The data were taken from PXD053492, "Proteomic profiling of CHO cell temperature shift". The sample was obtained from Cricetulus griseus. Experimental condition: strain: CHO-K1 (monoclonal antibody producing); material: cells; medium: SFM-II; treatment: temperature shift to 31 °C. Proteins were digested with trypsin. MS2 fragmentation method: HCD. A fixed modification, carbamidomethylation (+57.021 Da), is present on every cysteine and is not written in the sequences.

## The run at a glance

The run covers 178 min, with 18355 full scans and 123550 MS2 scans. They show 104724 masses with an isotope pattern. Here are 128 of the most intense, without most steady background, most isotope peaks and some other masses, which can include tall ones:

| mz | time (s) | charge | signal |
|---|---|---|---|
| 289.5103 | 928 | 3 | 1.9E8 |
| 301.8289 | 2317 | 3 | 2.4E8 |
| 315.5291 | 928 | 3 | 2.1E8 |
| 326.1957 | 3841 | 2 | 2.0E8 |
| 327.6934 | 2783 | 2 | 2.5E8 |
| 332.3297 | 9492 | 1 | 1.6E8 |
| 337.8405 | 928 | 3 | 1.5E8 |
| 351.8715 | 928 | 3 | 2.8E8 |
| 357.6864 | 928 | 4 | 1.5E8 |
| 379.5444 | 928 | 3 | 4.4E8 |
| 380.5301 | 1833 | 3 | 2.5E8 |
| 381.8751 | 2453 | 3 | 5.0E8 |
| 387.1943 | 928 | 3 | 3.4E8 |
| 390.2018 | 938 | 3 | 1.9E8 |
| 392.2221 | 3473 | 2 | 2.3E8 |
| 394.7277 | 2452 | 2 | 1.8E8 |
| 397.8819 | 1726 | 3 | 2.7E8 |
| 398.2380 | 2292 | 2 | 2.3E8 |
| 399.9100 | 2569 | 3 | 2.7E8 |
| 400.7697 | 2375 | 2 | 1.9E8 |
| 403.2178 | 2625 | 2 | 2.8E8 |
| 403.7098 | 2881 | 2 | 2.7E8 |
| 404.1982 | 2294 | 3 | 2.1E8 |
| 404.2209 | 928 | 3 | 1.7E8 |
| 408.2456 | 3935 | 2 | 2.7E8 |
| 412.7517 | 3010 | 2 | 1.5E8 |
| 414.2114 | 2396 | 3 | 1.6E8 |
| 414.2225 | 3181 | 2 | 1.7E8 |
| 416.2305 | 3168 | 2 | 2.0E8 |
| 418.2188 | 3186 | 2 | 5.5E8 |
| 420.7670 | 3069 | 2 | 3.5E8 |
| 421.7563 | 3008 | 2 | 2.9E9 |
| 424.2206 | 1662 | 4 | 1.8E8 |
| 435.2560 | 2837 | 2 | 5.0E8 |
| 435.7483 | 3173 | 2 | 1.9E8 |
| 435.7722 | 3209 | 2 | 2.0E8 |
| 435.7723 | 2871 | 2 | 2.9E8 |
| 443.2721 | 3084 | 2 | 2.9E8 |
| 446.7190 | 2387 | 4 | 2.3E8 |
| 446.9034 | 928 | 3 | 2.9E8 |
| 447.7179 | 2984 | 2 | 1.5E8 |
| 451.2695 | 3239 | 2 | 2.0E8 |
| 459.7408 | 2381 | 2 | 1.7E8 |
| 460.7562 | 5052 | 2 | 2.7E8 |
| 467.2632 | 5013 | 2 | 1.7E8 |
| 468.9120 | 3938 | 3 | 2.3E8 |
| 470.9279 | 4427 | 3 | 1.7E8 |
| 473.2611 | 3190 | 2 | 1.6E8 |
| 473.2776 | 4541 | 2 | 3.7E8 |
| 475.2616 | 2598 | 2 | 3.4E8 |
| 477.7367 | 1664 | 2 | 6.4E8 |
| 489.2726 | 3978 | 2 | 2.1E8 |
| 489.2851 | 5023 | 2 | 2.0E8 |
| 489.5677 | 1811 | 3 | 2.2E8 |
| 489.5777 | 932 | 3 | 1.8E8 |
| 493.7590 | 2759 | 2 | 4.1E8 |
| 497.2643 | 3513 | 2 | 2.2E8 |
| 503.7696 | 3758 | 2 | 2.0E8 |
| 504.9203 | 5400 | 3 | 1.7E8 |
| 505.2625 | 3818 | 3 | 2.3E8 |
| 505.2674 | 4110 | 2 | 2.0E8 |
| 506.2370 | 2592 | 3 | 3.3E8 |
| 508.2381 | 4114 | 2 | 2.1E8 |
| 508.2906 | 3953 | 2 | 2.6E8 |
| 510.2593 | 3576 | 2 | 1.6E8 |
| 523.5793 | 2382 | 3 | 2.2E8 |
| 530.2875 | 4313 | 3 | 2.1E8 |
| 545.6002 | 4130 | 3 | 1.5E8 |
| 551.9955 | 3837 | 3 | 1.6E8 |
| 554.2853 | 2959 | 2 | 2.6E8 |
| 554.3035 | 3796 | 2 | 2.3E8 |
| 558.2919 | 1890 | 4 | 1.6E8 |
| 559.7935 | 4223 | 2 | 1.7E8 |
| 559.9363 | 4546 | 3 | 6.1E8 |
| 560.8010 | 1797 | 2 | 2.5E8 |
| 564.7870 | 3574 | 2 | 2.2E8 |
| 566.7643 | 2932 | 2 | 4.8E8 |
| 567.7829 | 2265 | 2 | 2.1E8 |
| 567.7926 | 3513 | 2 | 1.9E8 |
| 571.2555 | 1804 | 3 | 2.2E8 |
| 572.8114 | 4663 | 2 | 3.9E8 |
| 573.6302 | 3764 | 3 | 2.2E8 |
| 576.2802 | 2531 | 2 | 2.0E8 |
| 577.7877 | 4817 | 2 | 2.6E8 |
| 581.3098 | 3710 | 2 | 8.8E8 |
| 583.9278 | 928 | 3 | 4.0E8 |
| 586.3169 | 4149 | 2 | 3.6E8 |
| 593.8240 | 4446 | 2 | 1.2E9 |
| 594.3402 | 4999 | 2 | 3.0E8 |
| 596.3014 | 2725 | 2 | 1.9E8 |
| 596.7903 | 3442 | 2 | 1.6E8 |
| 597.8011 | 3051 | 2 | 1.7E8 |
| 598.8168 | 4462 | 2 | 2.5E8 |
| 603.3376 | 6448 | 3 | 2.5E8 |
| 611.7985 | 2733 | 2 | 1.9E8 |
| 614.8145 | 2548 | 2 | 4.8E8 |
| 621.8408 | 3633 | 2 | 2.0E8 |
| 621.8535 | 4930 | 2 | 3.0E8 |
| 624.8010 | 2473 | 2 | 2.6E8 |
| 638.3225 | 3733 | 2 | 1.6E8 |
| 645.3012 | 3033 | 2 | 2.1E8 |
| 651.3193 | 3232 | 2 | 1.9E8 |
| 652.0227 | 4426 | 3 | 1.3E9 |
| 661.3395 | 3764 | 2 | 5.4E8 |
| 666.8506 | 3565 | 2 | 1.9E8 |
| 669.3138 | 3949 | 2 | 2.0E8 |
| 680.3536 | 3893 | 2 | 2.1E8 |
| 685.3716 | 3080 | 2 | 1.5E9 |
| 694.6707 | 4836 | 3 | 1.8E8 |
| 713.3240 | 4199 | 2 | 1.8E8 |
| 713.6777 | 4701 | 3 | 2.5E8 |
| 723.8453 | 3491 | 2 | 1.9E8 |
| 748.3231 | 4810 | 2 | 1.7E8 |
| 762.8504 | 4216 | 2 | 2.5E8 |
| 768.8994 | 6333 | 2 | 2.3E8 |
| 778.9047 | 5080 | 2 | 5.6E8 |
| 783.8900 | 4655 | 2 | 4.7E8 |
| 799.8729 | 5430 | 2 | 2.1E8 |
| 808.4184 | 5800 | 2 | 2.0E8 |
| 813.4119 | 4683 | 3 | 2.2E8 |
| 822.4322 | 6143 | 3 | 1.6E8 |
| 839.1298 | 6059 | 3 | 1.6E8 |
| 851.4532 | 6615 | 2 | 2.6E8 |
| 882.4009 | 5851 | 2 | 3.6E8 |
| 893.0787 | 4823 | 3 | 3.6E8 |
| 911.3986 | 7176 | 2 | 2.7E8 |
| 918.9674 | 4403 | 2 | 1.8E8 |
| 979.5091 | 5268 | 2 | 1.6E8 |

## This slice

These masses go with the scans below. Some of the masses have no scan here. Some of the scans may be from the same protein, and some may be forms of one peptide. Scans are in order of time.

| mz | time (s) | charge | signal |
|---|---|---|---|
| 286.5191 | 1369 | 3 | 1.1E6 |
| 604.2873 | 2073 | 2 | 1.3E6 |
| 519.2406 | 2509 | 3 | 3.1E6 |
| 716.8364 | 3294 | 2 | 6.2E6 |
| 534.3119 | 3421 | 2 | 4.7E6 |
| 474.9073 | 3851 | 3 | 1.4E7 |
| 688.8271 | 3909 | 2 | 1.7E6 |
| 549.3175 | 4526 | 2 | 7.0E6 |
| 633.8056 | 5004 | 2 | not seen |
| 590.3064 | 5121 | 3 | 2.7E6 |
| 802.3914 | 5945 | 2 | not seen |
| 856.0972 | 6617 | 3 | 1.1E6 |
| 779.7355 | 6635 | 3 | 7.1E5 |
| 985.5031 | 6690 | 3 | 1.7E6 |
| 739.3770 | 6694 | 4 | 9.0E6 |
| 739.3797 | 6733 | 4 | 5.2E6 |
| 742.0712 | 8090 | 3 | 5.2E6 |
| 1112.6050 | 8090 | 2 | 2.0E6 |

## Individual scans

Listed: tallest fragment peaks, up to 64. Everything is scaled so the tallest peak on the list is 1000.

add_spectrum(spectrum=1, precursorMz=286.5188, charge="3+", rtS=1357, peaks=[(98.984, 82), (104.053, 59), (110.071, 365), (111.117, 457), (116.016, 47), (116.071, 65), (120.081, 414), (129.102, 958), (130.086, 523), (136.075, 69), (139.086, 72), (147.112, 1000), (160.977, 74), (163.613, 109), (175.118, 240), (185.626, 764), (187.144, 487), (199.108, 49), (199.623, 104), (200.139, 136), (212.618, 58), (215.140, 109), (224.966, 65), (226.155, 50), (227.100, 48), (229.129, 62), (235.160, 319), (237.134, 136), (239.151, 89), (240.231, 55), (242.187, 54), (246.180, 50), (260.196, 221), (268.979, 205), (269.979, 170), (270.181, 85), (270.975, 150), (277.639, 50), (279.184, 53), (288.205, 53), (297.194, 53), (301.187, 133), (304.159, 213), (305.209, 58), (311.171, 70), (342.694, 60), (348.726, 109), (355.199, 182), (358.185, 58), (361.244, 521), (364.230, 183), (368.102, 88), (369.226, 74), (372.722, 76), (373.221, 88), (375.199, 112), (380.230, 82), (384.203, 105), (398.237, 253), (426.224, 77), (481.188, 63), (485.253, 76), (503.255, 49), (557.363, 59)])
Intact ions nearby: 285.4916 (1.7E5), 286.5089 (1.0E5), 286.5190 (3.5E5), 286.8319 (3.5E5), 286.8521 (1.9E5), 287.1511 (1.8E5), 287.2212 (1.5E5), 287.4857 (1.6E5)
Matched peaks: 147.11 y1, 260.20 y2, 361.24 y3, 557.36 y5, 279.18 y5++, 200.14 b2, 301.19 b3, 398.24 b4, 199.62 b4++, 129.10 y1-H2O, 130.09 y1-NH3, 242.19 y2-H2O, 270.18 y5-H2O++, 380.23 b4-H2O
Rank 1: AKTPVTLK 99%

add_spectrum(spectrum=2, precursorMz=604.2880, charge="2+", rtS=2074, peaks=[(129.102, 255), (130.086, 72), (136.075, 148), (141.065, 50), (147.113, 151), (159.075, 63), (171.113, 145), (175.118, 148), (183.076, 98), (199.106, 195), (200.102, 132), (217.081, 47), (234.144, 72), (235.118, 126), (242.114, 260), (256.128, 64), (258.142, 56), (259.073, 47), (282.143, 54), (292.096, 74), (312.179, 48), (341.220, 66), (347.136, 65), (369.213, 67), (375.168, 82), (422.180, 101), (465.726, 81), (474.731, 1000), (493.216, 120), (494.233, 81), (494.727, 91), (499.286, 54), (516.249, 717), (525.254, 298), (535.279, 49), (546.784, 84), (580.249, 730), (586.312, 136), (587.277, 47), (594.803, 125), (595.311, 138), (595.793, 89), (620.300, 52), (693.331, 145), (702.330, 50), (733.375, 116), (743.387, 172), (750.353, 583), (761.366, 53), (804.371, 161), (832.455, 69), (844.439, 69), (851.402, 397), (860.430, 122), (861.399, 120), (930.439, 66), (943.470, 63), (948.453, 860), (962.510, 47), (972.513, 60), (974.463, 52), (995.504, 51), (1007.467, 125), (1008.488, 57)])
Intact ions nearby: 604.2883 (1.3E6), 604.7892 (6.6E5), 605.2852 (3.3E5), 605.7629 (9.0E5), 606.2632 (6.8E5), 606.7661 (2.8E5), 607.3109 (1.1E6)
Matched peaks: 175.12 y1, 422.18 y3, 493.22 y4, 580.25 y5, 693.33 y6, 750.35 y7, 851.40 y8, 948.45 y9, 474.73 y9++, 525.25 y10++, 159.08 b2, 930.44 y9-H2O, 465.73 y9-H2O++, 516.25 y10-H2O++, 141.07 b2-H2O, 242.11 b3-H2O, 171.11 int GI, 199.11 int TP, 256.13 int PTG, 258.14 int GIS, 369.21 int PTGI
Rank 1: ASTPTGISASCR 99%

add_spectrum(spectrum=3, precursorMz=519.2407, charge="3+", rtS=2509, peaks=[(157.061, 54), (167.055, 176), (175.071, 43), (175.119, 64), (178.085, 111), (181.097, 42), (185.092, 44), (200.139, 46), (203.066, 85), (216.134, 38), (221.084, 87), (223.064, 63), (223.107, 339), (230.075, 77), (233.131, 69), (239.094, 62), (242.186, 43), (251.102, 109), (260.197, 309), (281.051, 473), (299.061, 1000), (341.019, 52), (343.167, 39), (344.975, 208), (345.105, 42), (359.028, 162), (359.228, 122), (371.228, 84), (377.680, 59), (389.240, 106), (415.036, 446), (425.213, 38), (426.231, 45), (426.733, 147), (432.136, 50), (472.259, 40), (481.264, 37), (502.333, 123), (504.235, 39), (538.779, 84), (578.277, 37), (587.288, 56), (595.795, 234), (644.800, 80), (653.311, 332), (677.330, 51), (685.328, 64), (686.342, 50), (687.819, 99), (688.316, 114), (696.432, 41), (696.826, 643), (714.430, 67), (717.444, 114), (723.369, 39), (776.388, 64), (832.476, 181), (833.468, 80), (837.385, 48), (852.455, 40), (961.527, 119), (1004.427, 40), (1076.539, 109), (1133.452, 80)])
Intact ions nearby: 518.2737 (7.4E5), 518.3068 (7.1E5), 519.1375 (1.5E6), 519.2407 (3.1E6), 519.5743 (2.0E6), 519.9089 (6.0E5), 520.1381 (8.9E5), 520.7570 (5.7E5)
Matched peaks: 260.20 y2, 389.24 y3, 717.44 y6, 359.23 y6++, 832.48 y7, 961.53 y8, 481.26 y8++, 1076.54 y9, 538.78 y9++, 595.80 y10++, 653.31 y11++, 696.83 y12++, 251.10 b2, 242.19 y2-H2O, 371.23 y3-H2O, 472.26 y8-H2O++, 587.29 y10-NH3++, 644.80 y11-NH3++, 687.82 y12-H2O++, 688.32 y12-NH3++, 223.11 a2, 175.07 int SD-CO, 203.07 int SD, 216.13 int SK, 230.08 int DN, 345.11 int DND, 432.14 int SDND
Rank 1: YSDNDEDSKIELK 99%

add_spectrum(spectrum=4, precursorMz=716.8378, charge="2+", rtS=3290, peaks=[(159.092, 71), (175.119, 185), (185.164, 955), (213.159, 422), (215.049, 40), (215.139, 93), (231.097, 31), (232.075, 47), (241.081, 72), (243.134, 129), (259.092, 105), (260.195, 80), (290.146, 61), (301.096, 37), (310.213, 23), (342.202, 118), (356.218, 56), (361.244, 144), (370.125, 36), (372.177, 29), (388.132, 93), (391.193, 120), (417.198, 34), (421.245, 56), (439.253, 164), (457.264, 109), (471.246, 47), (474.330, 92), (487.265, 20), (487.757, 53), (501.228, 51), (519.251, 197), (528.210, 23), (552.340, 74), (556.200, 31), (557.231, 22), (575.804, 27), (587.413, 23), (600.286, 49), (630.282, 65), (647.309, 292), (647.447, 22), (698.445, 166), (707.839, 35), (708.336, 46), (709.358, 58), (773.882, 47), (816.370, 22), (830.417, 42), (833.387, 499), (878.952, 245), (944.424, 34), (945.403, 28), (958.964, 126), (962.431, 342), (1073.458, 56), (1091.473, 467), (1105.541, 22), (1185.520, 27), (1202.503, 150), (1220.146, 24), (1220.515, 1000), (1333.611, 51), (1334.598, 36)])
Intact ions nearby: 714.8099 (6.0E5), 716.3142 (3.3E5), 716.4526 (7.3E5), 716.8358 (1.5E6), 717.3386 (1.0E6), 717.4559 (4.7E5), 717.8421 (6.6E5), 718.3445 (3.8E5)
Matched peaks: 175.12 y1, 290.15 y2, 391.19 y3, 519.25 y4, 647.31 y5, 833.39 y6, 417.20 y6++, 962.43 y7, 1091.47 y8, 1220.52 y9, 213.16 b2, 342.20 b3, 471.25 b4, 600.29 b5, 630.28 y5-NH3, 816.37 y6-NH3, 944.42 y7-H2O, 945.40 y7-NH3, 1073.46 y8-H2O, 1202.50 y9-H2O, 185.16 a2, 707.84 precursor-H2O++, 215.14 int IE-CO, 231.10 int EE-CO, 241.08 int EE-H2O, 243.13 int IE, 259.09 int EE, 370.13 int EEE-H2O, 372.18 int IEE, 388.13 int EEE, 159.09 imm. W, 708.34 precursor-H2O++ isotope
Rank 1: VIEEEWQQTDR 99%

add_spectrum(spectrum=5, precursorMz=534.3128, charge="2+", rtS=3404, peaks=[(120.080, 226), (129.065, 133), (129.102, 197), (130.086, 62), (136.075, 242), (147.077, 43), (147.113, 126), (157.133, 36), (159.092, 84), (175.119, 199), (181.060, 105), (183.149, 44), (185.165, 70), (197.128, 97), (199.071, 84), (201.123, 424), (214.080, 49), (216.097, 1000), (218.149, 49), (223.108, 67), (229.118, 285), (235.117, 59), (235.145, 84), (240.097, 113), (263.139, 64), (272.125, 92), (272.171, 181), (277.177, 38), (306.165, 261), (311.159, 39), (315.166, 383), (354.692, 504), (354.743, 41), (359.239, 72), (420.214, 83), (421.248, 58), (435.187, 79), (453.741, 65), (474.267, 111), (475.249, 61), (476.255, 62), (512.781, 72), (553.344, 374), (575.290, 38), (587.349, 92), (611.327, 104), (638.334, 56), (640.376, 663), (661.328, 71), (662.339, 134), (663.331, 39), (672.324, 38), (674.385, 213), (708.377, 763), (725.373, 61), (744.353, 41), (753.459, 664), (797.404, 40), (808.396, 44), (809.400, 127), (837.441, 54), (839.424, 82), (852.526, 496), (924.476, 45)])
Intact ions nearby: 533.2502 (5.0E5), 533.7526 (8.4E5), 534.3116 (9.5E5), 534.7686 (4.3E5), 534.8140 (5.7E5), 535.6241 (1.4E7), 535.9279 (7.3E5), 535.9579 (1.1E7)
Matched peaks: 175.12 y1, 359.24 y3, 553.34 y5, 277.18 y5++, 640.38 y6, 753.46 y7, 852.53 y8, 216.10 b2, 315.17 b3, 199.07 b2-NH3
Rank 1: SQVISPPLAR 99%

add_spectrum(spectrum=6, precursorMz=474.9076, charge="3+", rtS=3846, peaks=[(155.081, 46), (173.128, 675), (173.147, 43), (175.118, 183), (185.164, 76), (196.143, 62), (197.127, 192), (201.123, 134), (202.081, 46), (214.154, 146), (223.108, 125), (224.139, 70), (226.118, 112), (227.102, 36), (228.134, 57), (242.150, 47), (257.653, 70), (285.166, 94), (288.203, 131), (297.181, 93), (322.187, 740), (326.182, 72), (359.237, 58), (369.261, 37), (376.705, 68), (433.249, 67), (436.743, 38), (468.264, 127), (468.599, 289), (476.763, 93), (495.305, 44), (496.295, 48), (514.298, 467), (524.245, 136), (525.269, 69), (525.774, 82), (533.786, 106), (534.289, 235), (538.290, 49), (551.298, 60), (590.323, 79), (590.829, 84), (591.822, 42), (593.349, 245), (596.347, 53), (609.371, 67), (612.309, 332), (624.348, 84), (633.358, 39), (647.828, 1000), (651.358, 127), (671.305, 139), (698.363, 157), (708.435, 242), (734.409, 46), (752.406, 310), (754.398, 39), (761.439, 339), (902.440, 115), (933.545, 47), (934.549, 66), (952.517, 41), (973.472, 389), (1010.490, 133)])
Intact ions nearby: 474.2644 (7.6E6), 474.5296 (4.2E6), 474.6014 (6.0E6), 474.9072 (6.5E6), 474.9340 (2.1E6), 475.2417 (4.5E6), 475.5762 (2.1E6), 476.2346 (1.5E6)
Matched peaks: 175.12 y1, 322.19 y2, 524.25 y4, 671.31 y5, 1010.49 y8, 612.31 y10++, 647.83 y11++, 752.41 b8, 376.71 b8++, 285.17 int AGR
Rank 1: GAAGRPLEFSDFR 99%

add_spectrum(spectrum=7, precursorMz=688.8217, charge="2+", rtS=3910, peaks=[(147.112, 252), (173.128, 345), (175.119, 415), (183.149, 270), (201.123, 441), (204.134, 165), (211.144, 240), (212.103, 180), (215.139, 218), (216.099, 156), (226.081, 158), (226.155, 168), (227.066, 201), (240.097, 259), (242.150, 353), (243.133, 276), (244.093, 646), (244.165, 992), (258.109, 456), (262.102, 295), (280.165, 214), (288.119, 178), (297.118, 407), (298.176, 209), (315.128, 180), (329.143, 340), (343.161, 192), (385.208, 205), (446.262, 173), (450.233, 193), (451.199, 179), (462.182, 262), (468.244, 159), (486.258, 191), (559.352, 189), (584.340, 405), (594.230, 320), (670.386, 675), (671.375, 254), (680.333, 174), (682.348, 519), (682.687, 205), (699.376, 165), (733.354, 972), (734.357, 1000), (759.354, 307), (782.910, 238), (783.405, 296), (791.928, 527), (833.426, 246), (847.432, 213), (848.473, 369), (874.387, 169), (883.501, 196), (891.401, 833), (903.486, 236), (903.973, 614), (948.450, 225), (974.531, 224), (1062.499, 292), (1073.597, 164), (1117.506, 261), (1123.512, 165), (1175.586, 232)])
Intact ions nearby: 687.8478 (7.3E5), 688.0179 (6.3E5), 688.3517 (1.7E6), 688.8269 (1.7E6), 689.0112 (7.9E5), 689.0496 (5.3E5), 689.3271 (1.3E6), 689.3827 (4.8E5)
Matched peaks: 262.10 y2, 594.23 y6, 891.40 y9, 486.26 b5, 244.09 y2-H2O, 315.13 y3-H2O, 874.39 y9-NH3, 258.11 b3-H2O, 468.24 b5-H2O
Rank 1: SSTPLPTVSSSAEN 60%

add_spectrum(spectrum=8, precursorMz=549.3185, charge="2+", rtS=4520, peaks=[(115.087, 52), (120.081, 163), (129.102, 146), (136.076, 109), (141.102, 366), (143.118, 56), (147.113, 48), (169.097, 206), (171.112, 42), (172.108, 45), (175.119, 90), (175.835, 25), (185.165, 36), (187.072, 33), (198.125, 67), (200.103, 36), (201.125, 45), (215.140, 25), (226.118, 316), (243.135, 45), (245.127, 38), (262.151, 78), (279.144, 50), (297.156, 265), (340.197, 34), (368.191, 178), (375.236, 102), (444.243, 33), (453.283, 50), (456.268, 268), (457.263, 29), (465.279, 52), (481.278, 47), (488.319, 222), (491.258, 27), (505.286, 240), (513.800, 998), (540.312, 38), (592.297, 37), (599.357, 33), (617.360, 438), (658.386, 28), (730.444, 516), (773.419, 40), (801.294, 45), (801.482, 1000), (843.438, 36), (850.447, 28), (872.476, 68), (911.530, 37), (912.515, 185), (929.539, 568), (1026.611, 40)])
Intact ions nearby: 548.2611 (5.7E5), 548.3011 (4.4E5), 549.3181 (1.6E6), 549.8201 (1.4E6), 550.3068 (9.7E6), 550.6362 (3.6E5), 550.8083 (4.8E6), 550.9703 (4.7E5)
Matched peaks: 175.12 y1, 262.15 y2, 375.24 y3, 488.32 y4, 617.36 y5, 730.44 y6, 801.48 y7, 929.54 y8, 465.28 y8++, 513.80 y9++, 169.10 b2, 297.16 b3, 368.19 b4, 481.28 b5, 245.13 y2-NH3, 599.36 y5-H2O, 911.53 y8-H2O, 912.52 y8-NH3, 456.27 y8-H2O++, 505.29 y9-NH3++, 279.14 b3-H2O, 141.10 a2, 340.20 a4, 453.28 a5, 540.31 precursor-H2O++, 172.11 int QA-CO, 198.13 int PQ-CO, 200.10 int QA, 201.13 int LS, 215.14 int LE-CO, 226.12 int PQ, 243.14 int LE
Rank 1: APQALEILSR 99%

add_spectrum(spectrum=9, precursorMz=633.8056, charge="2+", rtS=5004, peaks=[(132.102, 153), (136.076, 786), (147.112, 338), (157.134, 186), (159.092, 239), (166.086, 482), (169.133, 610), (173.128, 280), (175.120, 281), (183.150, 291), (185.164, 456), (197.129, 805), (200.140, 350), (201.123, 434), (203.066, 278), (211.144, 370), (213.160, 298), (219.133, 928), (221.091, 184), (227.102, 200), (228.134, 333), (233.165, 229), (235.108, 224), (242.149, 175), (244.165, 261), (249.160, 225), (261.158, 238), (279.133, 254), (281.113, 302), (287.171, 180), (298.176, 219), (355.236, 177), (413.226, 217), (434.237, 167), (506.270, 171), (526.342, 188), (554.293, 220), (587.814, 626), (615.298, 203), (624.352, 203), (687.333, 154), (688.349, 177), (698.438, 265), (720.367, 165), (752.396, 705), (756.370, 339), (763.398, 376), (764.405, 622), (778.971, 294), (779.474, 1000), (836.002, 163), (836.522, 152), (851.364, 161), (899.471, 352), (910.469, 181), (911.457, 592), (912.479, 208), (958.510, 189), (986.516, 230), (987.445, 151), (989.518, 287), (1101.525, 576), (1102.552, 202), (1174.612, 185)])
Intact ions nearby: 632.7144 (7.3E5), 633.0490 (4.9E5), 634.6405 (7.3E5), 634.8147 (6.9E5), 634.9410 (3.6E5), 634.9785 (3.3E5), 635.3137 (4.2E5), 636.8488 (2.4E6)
Matched peaks: 166.09 y1, 281.11 y2, 413.23 b5, 899.47 b9, 1101.53 b11
Rank 1: GAAGRPLEFSDF 90%

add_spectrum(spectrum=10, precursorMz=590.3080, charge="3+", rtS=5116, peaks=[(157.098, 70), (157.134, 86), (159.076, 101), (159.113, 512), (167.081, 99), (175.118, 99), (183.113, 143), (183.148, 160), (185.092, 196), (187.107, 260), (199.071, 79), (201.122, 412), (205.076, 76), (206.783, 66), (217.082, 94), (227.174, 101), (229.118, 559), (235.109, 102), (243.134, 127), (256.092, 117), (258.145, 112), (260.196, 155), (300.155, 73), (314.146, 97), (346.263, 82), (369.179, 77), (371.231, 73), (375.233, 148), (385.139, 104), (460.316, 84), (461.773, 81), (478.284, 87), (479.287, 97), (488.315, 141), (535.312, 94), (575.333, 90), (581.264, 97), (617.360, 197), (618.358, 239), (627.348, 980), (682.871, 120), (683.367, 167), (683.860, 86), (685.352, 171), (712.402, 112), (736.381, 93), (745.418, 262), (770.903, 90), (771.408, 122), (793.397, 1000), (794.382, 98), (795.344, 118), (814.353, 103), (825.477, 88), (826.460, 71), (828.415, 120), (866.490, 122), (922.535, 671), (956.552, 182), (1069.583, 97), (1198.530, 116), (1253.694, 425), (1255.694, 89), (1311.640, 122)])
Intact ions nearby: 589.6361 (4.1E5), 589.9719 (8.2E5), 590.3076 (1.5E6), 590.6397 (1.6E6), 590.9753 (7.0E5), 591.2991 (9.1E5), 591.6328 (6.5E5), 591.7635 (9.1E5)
Matched peaks: 260.20 y2, 460.32 y4, 575.33 y5, 712.40 y6, 825.48 y7, 922.54 y8, 461.77 y8++, 1069.58 y9, 535.31 y9++, 1253.69 y11, 627.35 y11++, 770.90 y14++, 828.42 y15++, 229.12 b2, 300.16 b3, 682.87 y12-H2O++, 683.37 y12-NH3++, 369.18 b4-H2O, 201.12 a2, 157.10 int PS-CO, 159.08 int AS, 167.08 int PS-H2O, 185.09 int PS, 199.07 int SE-H2O, 217.08 int SE, 227.17 int IL, 235.11 int SF, 771.41 y14++ isotope
Rank 1: IDASEPSFPLHDSILK 99%

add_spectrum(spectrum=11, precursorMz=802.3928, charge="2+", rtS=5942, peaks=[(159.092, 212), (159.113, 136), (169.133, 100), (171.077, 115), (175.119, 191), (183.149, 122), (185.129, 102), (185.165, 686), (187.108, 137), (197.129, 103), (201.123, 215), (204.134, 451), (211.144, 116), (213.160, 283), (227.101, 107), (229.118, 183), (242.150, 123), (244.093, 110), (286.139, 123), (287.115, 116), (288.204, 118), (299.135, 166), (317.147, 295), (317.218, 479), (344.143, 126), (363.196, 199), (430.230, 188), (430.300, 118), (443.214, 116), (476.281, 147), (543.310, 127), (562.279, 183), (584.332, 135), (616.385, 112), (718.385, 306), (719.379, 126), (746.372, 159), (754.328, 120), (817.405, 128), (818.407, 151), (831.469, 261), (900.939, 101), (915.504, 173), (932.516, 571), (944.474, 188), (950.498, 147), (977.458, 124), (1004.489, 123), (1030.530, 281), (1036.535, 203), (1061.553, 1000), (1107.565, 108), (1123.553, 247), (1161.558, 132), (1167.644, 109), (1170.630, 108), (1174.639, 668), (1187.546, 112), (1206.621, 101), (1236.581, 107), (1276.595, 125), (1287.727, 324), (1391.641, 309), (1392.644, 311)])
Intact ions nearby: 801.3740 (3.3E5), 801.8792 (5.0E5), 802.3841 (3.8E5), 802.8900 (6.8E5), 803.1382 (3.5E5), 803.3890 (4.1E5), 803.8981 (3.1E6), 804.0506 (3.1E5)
Matched peaks: 204.13 y2, 317.22 y3, 430.30 y4, 616.39 y5, 915.50 y8, 1030.53 y9, 1161.56 y10, 1276.60 y11, 1391.64 y12, 213.16 b2, 443.21 b4, 187.11 y2-NH3, 185.17 a2, 344.14 int LDD, 159.09 imm. W, 1392.64 y12 isotope
Rank 1: VLDDMDGNQWILGK 99%

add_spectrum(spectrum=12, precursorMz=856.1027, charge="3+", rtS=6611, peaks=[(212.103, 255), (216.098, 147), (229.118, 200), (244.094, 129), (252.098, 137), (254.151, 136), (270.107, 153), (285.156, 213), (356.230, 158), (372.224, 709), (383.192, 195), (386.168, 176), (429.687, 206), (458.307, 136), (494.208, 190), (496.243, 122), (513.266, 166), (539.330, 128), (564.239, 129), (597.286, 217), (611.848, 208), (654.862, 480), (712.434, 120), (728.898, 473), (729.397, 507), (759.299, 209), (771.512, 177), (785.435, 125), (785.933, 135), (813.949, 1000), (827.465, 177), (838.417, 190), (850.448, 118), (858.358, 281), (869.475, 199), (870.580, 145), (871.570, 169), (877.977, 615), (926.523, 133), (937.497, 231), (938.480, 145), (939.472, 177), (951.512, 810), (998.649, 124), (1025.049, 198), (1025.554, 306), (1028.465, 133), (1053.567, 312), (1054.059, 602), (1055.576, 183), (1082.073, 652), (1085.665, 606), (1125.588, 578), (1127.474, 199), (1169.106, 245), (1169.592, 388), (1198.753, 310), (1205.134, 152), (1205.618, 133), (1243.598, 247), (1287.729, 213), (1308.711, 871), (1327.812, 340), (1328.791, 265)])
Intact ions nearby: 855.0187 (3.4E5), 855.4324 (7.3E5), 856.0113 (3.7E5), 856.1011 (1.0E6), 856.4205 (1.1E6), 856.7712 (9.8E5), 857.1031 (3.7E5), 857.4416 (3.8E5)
Matched peaks: 539.33 y5, 611.85 y11++, 728.90 y13++, 785.44 y14++, 813.95 y15++, 877.98 y16++, 951.51 y17++, 1025.05 y18++, 1053.57 y19++, 1082.07 y20++, 1125.59 y21++, 1169.11 y22++, 869.48 y16-NH3++, 212.10 b3-H2O, 386.17 b5-H2O, 729.40 y13++ isotope, 785.93 y14++ isotope, 1025.55 y18++ isotope
Rank 1: ASASSGGFFQGISFPEISTRPPLGR 99%

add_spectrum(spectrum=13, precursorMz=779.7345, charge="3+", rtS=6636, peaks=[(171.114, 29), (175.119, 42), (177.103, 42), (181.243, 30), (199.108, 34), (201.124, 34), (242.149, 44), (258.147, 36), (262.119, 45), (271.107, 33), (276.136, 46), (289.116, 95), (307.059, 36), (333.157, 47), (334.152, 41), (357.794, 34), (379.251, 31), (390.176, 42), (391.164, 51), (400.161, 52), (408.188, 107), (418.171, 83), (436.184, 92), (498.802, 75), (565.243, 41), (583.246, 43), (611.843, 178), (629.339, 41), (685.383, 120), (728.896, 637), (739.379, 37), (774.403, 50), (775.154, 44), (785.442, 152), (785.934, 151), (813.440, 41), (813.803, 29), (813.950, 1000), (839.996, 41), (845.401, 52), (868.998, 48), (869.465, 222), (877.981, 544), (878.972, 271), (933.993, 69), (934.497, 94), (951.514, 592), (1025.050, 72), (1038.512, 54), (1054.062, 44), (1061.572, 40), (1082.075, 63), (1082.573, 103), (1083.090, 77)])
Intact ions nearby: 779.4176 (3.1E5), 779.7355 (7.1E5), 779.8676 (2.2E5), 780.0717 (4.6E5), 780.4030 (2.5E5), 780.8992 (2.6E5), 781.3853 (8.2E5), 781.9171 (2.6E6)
Against scan 12, the neutral mass is about 229.10 Da lighter. The peaks in common include that scan's y11++, y13++, y14++, y15++, y16++, y17++, y18++ and y20++.
Matched peaks: 175.12 y1, 498.80 y9++, 611.84 y11++, 685.38 y12++, 728.90 y13++, 785.44 y14++, 813.95 y15++, 877.98 y16++, 951.51 y17++, 1025.05 y18++, 1082.08 y20++, 289.12 b4, 436.18 b5, 583.25 b6, 869.47 y16-NH3++, 271.11 b4-H2O, 418.17 b5-H2O, 565.24 b6-H2O, 408.19 a5, 171.11 int GI, 201.12 int IS, 258.15 int GIS, 262.12 int GGF, 276.14 int FQ, 333.16 int FQG, 1082.57 y20++ isotope
Rank 1: SSGGFFQGISFPEISTRPPLGR 99%

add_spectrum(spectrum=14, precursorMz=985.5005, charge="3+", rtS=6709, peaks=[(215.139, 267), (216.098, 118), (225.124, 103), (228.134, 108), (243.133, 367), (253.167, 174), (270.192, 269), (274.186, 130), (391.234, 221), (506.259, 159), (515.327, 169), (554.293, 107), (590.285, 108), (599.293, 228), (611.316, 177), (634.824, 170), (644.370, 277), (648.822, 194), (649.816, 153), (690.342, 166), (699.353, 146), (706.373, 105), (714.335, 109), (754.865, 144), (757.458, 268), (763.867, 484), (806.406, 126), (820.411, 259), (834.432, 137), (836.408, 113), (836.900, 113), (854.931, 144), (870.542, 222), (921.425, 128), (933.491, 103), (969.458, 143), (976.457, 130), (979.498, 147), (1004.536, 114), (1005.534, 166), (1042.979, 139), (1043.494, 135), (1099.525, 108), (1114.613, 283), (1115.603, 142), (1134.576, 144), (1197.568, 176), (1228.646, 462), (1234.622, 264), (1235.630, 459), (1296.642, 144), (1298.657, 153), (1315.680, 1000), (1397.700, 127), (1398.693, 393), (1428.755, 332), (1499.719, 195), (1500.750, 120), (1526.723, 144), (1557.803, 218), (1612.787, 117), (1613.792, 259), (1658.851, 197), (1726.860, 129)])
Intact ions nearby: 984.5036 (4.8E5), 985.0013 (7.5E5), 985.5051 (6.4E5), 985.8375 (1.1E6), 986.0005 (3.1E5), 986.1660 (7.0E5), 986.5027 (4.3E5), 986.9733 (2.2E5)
Matched peaks: 274.19 y2, 515.33 y4, 644.37 y5, 757.46 y6, 870.54 y7, 1114.61 y9, 1228.65 y10, 1315.68 y11, 1428.76 y12, 1557.80 y13, 1658.85 y14, 270.19 b2, 611.32 b5, 969.46 b8, 1197.57 b10, 599.29 b10++, 1296.64 b11, 648.82 b11++, 1397.70 b12, 699.35 b12++, 1526.72 b13, 763.87 b13++, 820.41 b14++, 1726.86 b15, 1042.98 b18++, 1099.53 b19++, 1298.66 y11-NH3, 706.37 y12-NH3++, 253.17 b2-NH3, 590.29 b10-H2O++, 690.34 b12-H2O++, 754.87 b13-H2O++, 854.93 b15-H2O++, 976.46 b17-H2O++, 979.50 precursor-H2O+++
Rank 1: LRPEDKDDLDVTELSNEDLLEQLVR 99%
Probably mixed in: EIINTYTEAVQTVDPFK (2+, m/z 984.50): 243.13 b2, 391.23 y3, 506.26 y4, 834.43 y7, 1004.54 y9, 1234.62 y11, 1612.79 y14

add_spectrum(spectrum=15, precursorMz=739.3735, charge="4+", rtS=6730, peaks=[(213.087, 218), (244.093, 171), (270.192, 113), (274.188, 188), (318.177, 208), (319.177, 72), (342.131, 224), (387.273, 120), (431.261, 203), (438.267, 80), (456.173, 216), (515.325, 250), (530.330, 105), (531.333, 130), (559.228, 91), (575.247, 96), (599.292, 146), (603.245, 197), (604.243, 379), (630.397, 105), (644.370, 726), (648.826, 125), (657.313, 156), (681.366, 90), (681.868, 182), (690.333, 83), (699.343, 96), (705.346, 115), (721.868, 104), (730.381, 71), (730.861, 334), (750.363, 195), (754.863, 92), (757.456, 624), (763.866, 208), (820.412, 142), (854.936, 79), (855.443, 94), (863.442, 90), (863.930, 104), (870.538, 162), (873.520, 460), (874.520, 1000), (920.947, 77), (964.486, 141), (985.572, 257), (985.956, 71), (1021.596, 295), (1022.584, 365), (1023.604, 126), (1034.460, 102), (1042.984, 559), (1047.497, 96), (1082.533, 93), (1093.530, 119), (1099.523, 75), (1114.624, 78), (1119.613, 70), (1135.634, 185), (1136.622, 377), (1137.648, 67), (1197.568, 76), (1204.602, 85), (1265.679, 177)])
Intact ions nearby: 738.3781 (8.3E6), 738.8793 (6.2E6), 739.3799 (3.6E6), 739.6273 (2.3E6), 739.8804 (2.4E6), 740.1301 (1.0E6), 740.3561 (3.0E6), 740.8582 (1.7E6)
The same neutral mass as scan 14, at another charge and at about the same time. Shared peaks include that scan's b18++, b19++, y2, y4, y5, y6, y7 and y9.
Matched peaks: 274.19 y2, 387.27 y3, 515.33 y4, 644.37 y5, 757.46 y6, 870.54 y7, 985.57 y8, 1114.62 y9, 270.19 b2, 1082.53 b9, 1197.57 b10, 599.29 b10++, 648.83 b11++, 699.34 b12++, 763.87 b13++, 820.41 b14++, 863.93 b15++, 920.95 b16++, 657.31 b17+++, 1042.98 b18++, 1099.52 b19++, 690.33 b12-H2O++, 754.86 b13-H2O++, 854.94 b15-H2O++, 1034.46 b18-NH3++, 855.44 b15-H2O++ isotope
Rank 1: LRPEDKDDLDVTELSNEDLLEQLVR 99%
Probably mixed in: DPENFPFVVLGNK (2+, m/z 738.38): 213.09 b2, 318.18 y3, 342.13 b3, 431.26 y4, 456.17 b4, 530.33 y5, 873.52 y8

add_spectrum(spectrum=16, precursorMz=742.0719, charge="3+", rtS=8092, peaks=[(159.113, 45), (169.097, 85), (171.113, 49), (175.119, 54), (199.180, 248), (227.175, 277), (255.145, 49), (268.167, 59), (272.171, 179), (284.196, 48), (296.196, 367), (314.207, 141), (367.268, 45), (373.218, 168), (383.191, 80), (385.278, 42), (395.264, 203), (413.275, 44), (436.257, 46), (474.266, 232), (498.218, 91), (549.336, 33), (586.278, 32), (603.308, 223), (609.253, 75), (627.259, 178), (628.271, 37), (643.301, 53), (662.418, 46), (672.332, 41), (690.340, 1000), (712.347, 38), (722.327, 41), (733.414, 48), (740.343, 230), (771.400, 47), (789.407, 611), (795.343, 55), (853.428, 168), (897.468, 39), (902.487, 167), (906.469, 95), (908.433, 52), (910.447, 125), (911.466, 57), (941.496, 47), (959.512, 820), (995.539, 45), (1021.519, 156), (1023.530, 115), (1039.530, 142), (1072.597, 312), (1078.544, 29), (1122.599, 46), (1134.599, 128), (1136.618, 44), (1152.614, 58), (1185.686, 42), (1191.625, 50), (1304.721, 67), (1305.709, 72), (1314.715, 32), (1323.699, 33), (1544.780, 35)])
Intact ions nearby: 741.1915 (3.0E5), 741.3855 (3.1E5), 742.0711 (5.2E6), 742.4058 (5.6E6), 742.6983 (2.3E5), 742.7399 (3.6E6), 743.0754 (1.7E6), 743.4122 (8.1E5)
Matched peaks: 175.12 y1, 272.17 y2, 373.22 y3, 474.27 y4, 603.31 y5, 690.34 y6, 789.41 y7, 902.49 y8, 959.51 y9, 1072.60 y10, 1185.69 y11, 1314.72 y12, 1544.78 y14, 906.47 y17++, 227.18 b2, 314.21 b3, 413.28 b4, 1039.53 b10, 1152.61 b11, 255.15 y2-NH3, 586.28 y5-NH3, 672.33 y6-H2O, 771.40 y7-H2O, 941.50 y9-H2O, 897.47 y17-H2O++, 296.20 b3-H2O, 395.26 b4-H2O, 662.42 b7-H2O, 1021.52 b10-H2O, 1134.60 b11-H2O, 199.18 a2, 385.28 a4, 169.10 int PA, 171.11 int AV, 268.17 int VPA, 284.20 int ILG, 383.19 int PAVD, 498.22 int PAVDD, 627.26 int PAVDDE
Rank 1: ILSVPAVDDEILGLVSETTPR 99%

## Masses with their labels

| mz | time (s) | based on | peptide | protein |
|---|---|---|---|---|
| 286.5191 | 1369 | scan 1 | AKTPVTLK | Lamina-associated polypeptide 2, isoforms beta/delta/epsilon/gamma (A0A061ILB0) |
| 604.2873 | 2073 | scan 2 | ASTPTGISASCR | Lamina-associated polypeptide 2, isoforms beta/delta/epsilon/gamma (A0A061ILB0) |
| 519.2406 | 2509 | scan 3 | YSDNDEDSKIELK | a variant or close relative of Lamina-associated polypeptide 2, isoforms beta/delta/epsilon/gamma (A0A061ILB0) |
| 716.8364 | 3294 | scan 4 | VIEEEWQQTDR | Lamina-associated polypeptide 2, isoforms beta/delta/epsilon/gamma (A0A061ILB0) |
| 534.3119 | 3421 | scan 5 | SQVISPPLAR | Lamina-associated polypeptide 2, isoforms beta/delta/epsilon/gamma (A0A061ILB0) |
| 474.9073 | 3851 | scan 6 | GAAGRPLEFSDFR | Lamina-associated polypeptide 2, isoforms beta/delta/epsilon/gamma (A0A061ILB0) |
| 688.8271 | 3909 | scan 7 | SSTPLPTVSSSAEN (uncertain) | Lamina-associated polypeptide 2, isoforms beta/delta/epsilon/gamma (A0A061ILB0), if the peptide is right |
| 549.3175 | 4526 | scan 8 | APQALEILSR | Lamina-associated polypeptide 2, isoforms beta/delta/epsilon/gamma (A0A061ILB0) |
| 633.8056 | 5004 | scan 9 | GAAGRPLEFSDF | Lamina-associated polypeptide 2, isoforms beta/delta/epsilon/gamma (A0A061ILB0) |
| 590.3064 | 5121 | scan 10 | IDASEPSFPLHDSILK | Lamina-associated polypeptide 2, isoforms beta/delta/epsilon/gamma (A0A061ILB0) |
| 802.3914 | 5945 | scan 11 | VLDDMDGNQWILGK | Vrk2 |
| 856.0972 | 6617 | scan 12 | ASASSGGFFQGISFPEISTRPPLGR | Lamina-associated polypeptide 2, isoforms beta/delta/epsilon/gamma (A0A061ILB0) |
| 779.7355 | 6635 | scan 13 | SSGGFFQGISFPEISTRPPLGR | Lamina-associated polypeptide 2, isoforms beta/delta/epsilon/gamma (A0A061ILB0) |
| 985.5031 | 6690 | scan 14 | LRPEDKDDLDVTELSNEDLLEQLVR | Lamina-associated polypeptide 2, isoforms beta/delta/epsilon/gamma (A0A061ILB0) |
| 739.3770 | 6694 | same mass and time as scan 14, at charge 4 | LRPEDKDDLDVTELSNEDLLEQLVR | Lamina-associated polypeptide 2, isoforms beta/delta/epsilon/gamma (A0A061ILB0) |
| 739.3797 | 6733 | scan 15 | LRPEDKDDLDVTELSNEDLLEQLVR | Lamina-associated polypeptide 2, isoforms beta/delta/epsilon/gamma (A0A061ILB0) |
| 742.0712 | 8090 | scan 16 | ILSVPAVDDEILGLVSETTPR | Lamina-associated polypeptide 2, isoforms beta/delta/epsilon/gamma (A0A061ILB0) |
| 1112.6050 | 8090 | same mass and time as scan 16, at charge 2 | ILSVPAVDDEILGLVSETTPR | Lamina-associated polypeptide 2, isoforms beta/delta/epsilon/gamma (A0A061ILB0) |

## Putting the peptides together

- Scans 1, 2, 3, 4, 5, 6, 8, 9, 10, 12, 13, 14, 15 and 16: 13 peptides of Lamina-associated polypeptide 2, isoforms beta/delta/epsilon/gamma (H671_1g3499, A0A061ILB0) or of its close relatives. Scan 7 may belong here too.